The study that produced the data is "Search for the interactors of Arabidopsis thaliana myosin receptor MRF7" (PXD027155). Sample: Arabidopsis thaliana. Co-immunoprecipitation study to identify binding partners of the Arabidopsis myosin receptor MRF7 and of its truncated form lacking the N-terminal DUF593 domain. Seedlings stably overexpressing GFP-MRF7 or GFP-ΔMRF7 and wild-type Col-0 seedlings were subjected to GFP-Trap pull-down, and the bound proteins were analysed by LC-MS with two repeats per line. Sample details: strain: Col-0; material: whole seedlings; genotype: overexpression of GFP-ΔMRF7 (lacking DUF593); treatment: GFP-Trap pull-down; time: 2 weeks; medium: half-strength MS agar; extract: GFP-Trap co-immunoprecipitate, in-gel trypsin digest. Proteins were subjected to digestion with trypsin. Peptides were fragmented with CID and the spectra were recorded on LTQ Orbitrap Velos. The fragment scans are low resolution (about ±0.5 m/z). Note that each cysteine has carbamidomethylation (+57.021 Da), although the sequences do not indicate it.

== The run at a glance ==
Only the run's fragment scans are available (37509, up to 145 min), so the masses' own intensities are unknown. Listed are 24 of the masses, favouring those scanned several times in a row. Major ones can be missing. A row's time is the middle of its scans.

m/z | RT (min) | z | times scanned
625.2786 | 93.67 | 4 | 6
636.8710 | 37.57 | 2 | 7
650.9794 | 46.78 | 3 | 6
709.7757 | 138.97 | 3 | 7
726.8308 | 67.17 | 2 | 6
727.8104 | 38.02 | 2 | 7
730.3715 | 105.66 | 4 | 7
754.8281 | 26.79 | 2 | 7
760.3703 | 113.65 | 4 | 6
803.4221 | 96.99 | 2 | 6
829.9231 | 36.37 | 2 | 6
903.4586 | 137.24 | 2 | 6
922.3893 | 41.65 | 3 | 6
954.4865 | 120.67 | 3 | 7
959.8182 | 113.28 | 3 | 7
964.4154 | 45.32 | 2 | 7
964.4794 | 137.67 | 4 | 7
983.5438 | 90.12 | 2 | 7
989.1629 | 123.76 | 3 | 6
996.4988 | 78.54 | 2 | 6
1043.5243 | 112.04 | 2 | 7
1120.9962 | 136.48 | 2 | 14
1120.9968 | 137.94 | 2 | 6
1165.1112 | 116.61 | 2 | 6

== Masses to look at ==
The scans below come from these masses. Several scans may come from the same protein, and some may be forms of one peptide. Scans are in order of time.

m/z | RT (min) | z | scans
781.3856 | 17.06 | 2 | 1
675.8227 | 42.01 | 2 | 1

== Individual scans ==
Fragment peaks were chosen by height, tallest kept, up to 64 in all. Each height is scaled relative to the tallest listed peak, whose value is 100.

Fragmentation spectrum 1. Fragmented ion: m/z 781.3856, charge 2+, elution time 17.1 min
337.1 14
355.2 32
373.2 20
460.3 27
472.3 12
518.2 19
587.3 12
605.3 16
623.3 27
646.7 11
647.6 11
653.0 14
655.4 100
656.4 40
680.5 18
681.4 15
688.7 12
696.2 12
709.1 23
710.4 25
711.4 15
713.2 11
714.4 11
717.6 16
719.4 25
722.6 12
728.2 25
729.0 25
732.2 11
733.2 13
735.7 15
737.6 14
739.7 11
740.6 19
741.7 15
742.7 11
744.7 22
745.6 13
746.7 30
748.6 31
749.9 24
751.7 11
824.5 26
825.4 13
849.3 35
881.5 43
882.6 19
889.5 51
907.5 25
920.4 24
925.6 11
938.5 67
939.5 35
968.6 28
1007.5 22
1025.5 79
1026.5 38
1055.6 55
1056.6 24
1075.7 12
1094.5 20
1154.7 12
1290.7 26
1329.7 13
Ions assigned: no assignments
Sequence: not identified

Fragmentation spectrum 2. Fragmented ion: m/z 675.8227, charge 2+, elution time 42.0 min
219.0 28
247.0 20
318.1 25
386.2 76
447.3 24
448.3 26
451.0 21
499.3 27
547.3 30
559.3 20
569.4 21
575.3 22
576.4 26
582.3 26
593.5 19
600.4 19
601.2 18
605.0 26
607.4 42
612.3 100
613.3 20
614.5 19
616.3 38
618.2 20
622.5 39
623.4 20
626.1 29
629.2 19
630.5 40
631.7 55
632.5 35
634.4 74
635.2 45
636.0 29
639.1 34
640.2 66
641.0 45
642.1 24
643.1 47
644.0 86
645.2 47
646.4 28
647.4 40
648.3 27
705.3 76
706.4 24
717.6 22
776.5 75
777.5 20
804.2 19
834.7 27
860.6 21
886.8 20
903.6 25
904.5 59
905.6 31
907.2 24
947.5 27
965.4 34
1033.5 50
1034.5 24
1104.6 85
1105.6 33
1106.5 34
Ions assigned: y4 at 448.3 | y5 at 634.4 | y6 at 705.3 | y7 at 776.5 | y8 at 904.5 | y9 at 1033.5 | y10 at 1104.6 | b2 at 247.0 | b3 at 318.1 | b4 at 447.3 | b5 at 575.3 | b8 at 903.6 | b6-NH3 at 629.2 | a5 at 547.3 | y6 iso1 at 706.4 | y7 iso1 at 777.5 | y8 iso1 at 905.6 | y9 iso1 at 1034.5 | y10 iso1 at 1105.6
Sequence: M(+15.99)VAEQAAWETAK (confidence 0.99)
From: Cinnamoyl-CoA reductase 1 (CCR1, Q9S9N9)

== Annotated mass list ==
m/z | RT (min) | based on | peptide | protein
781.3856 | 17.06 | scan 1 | no label | -
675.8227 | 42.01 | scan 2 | M(+15.99)VAEQAAWETAK | CCR1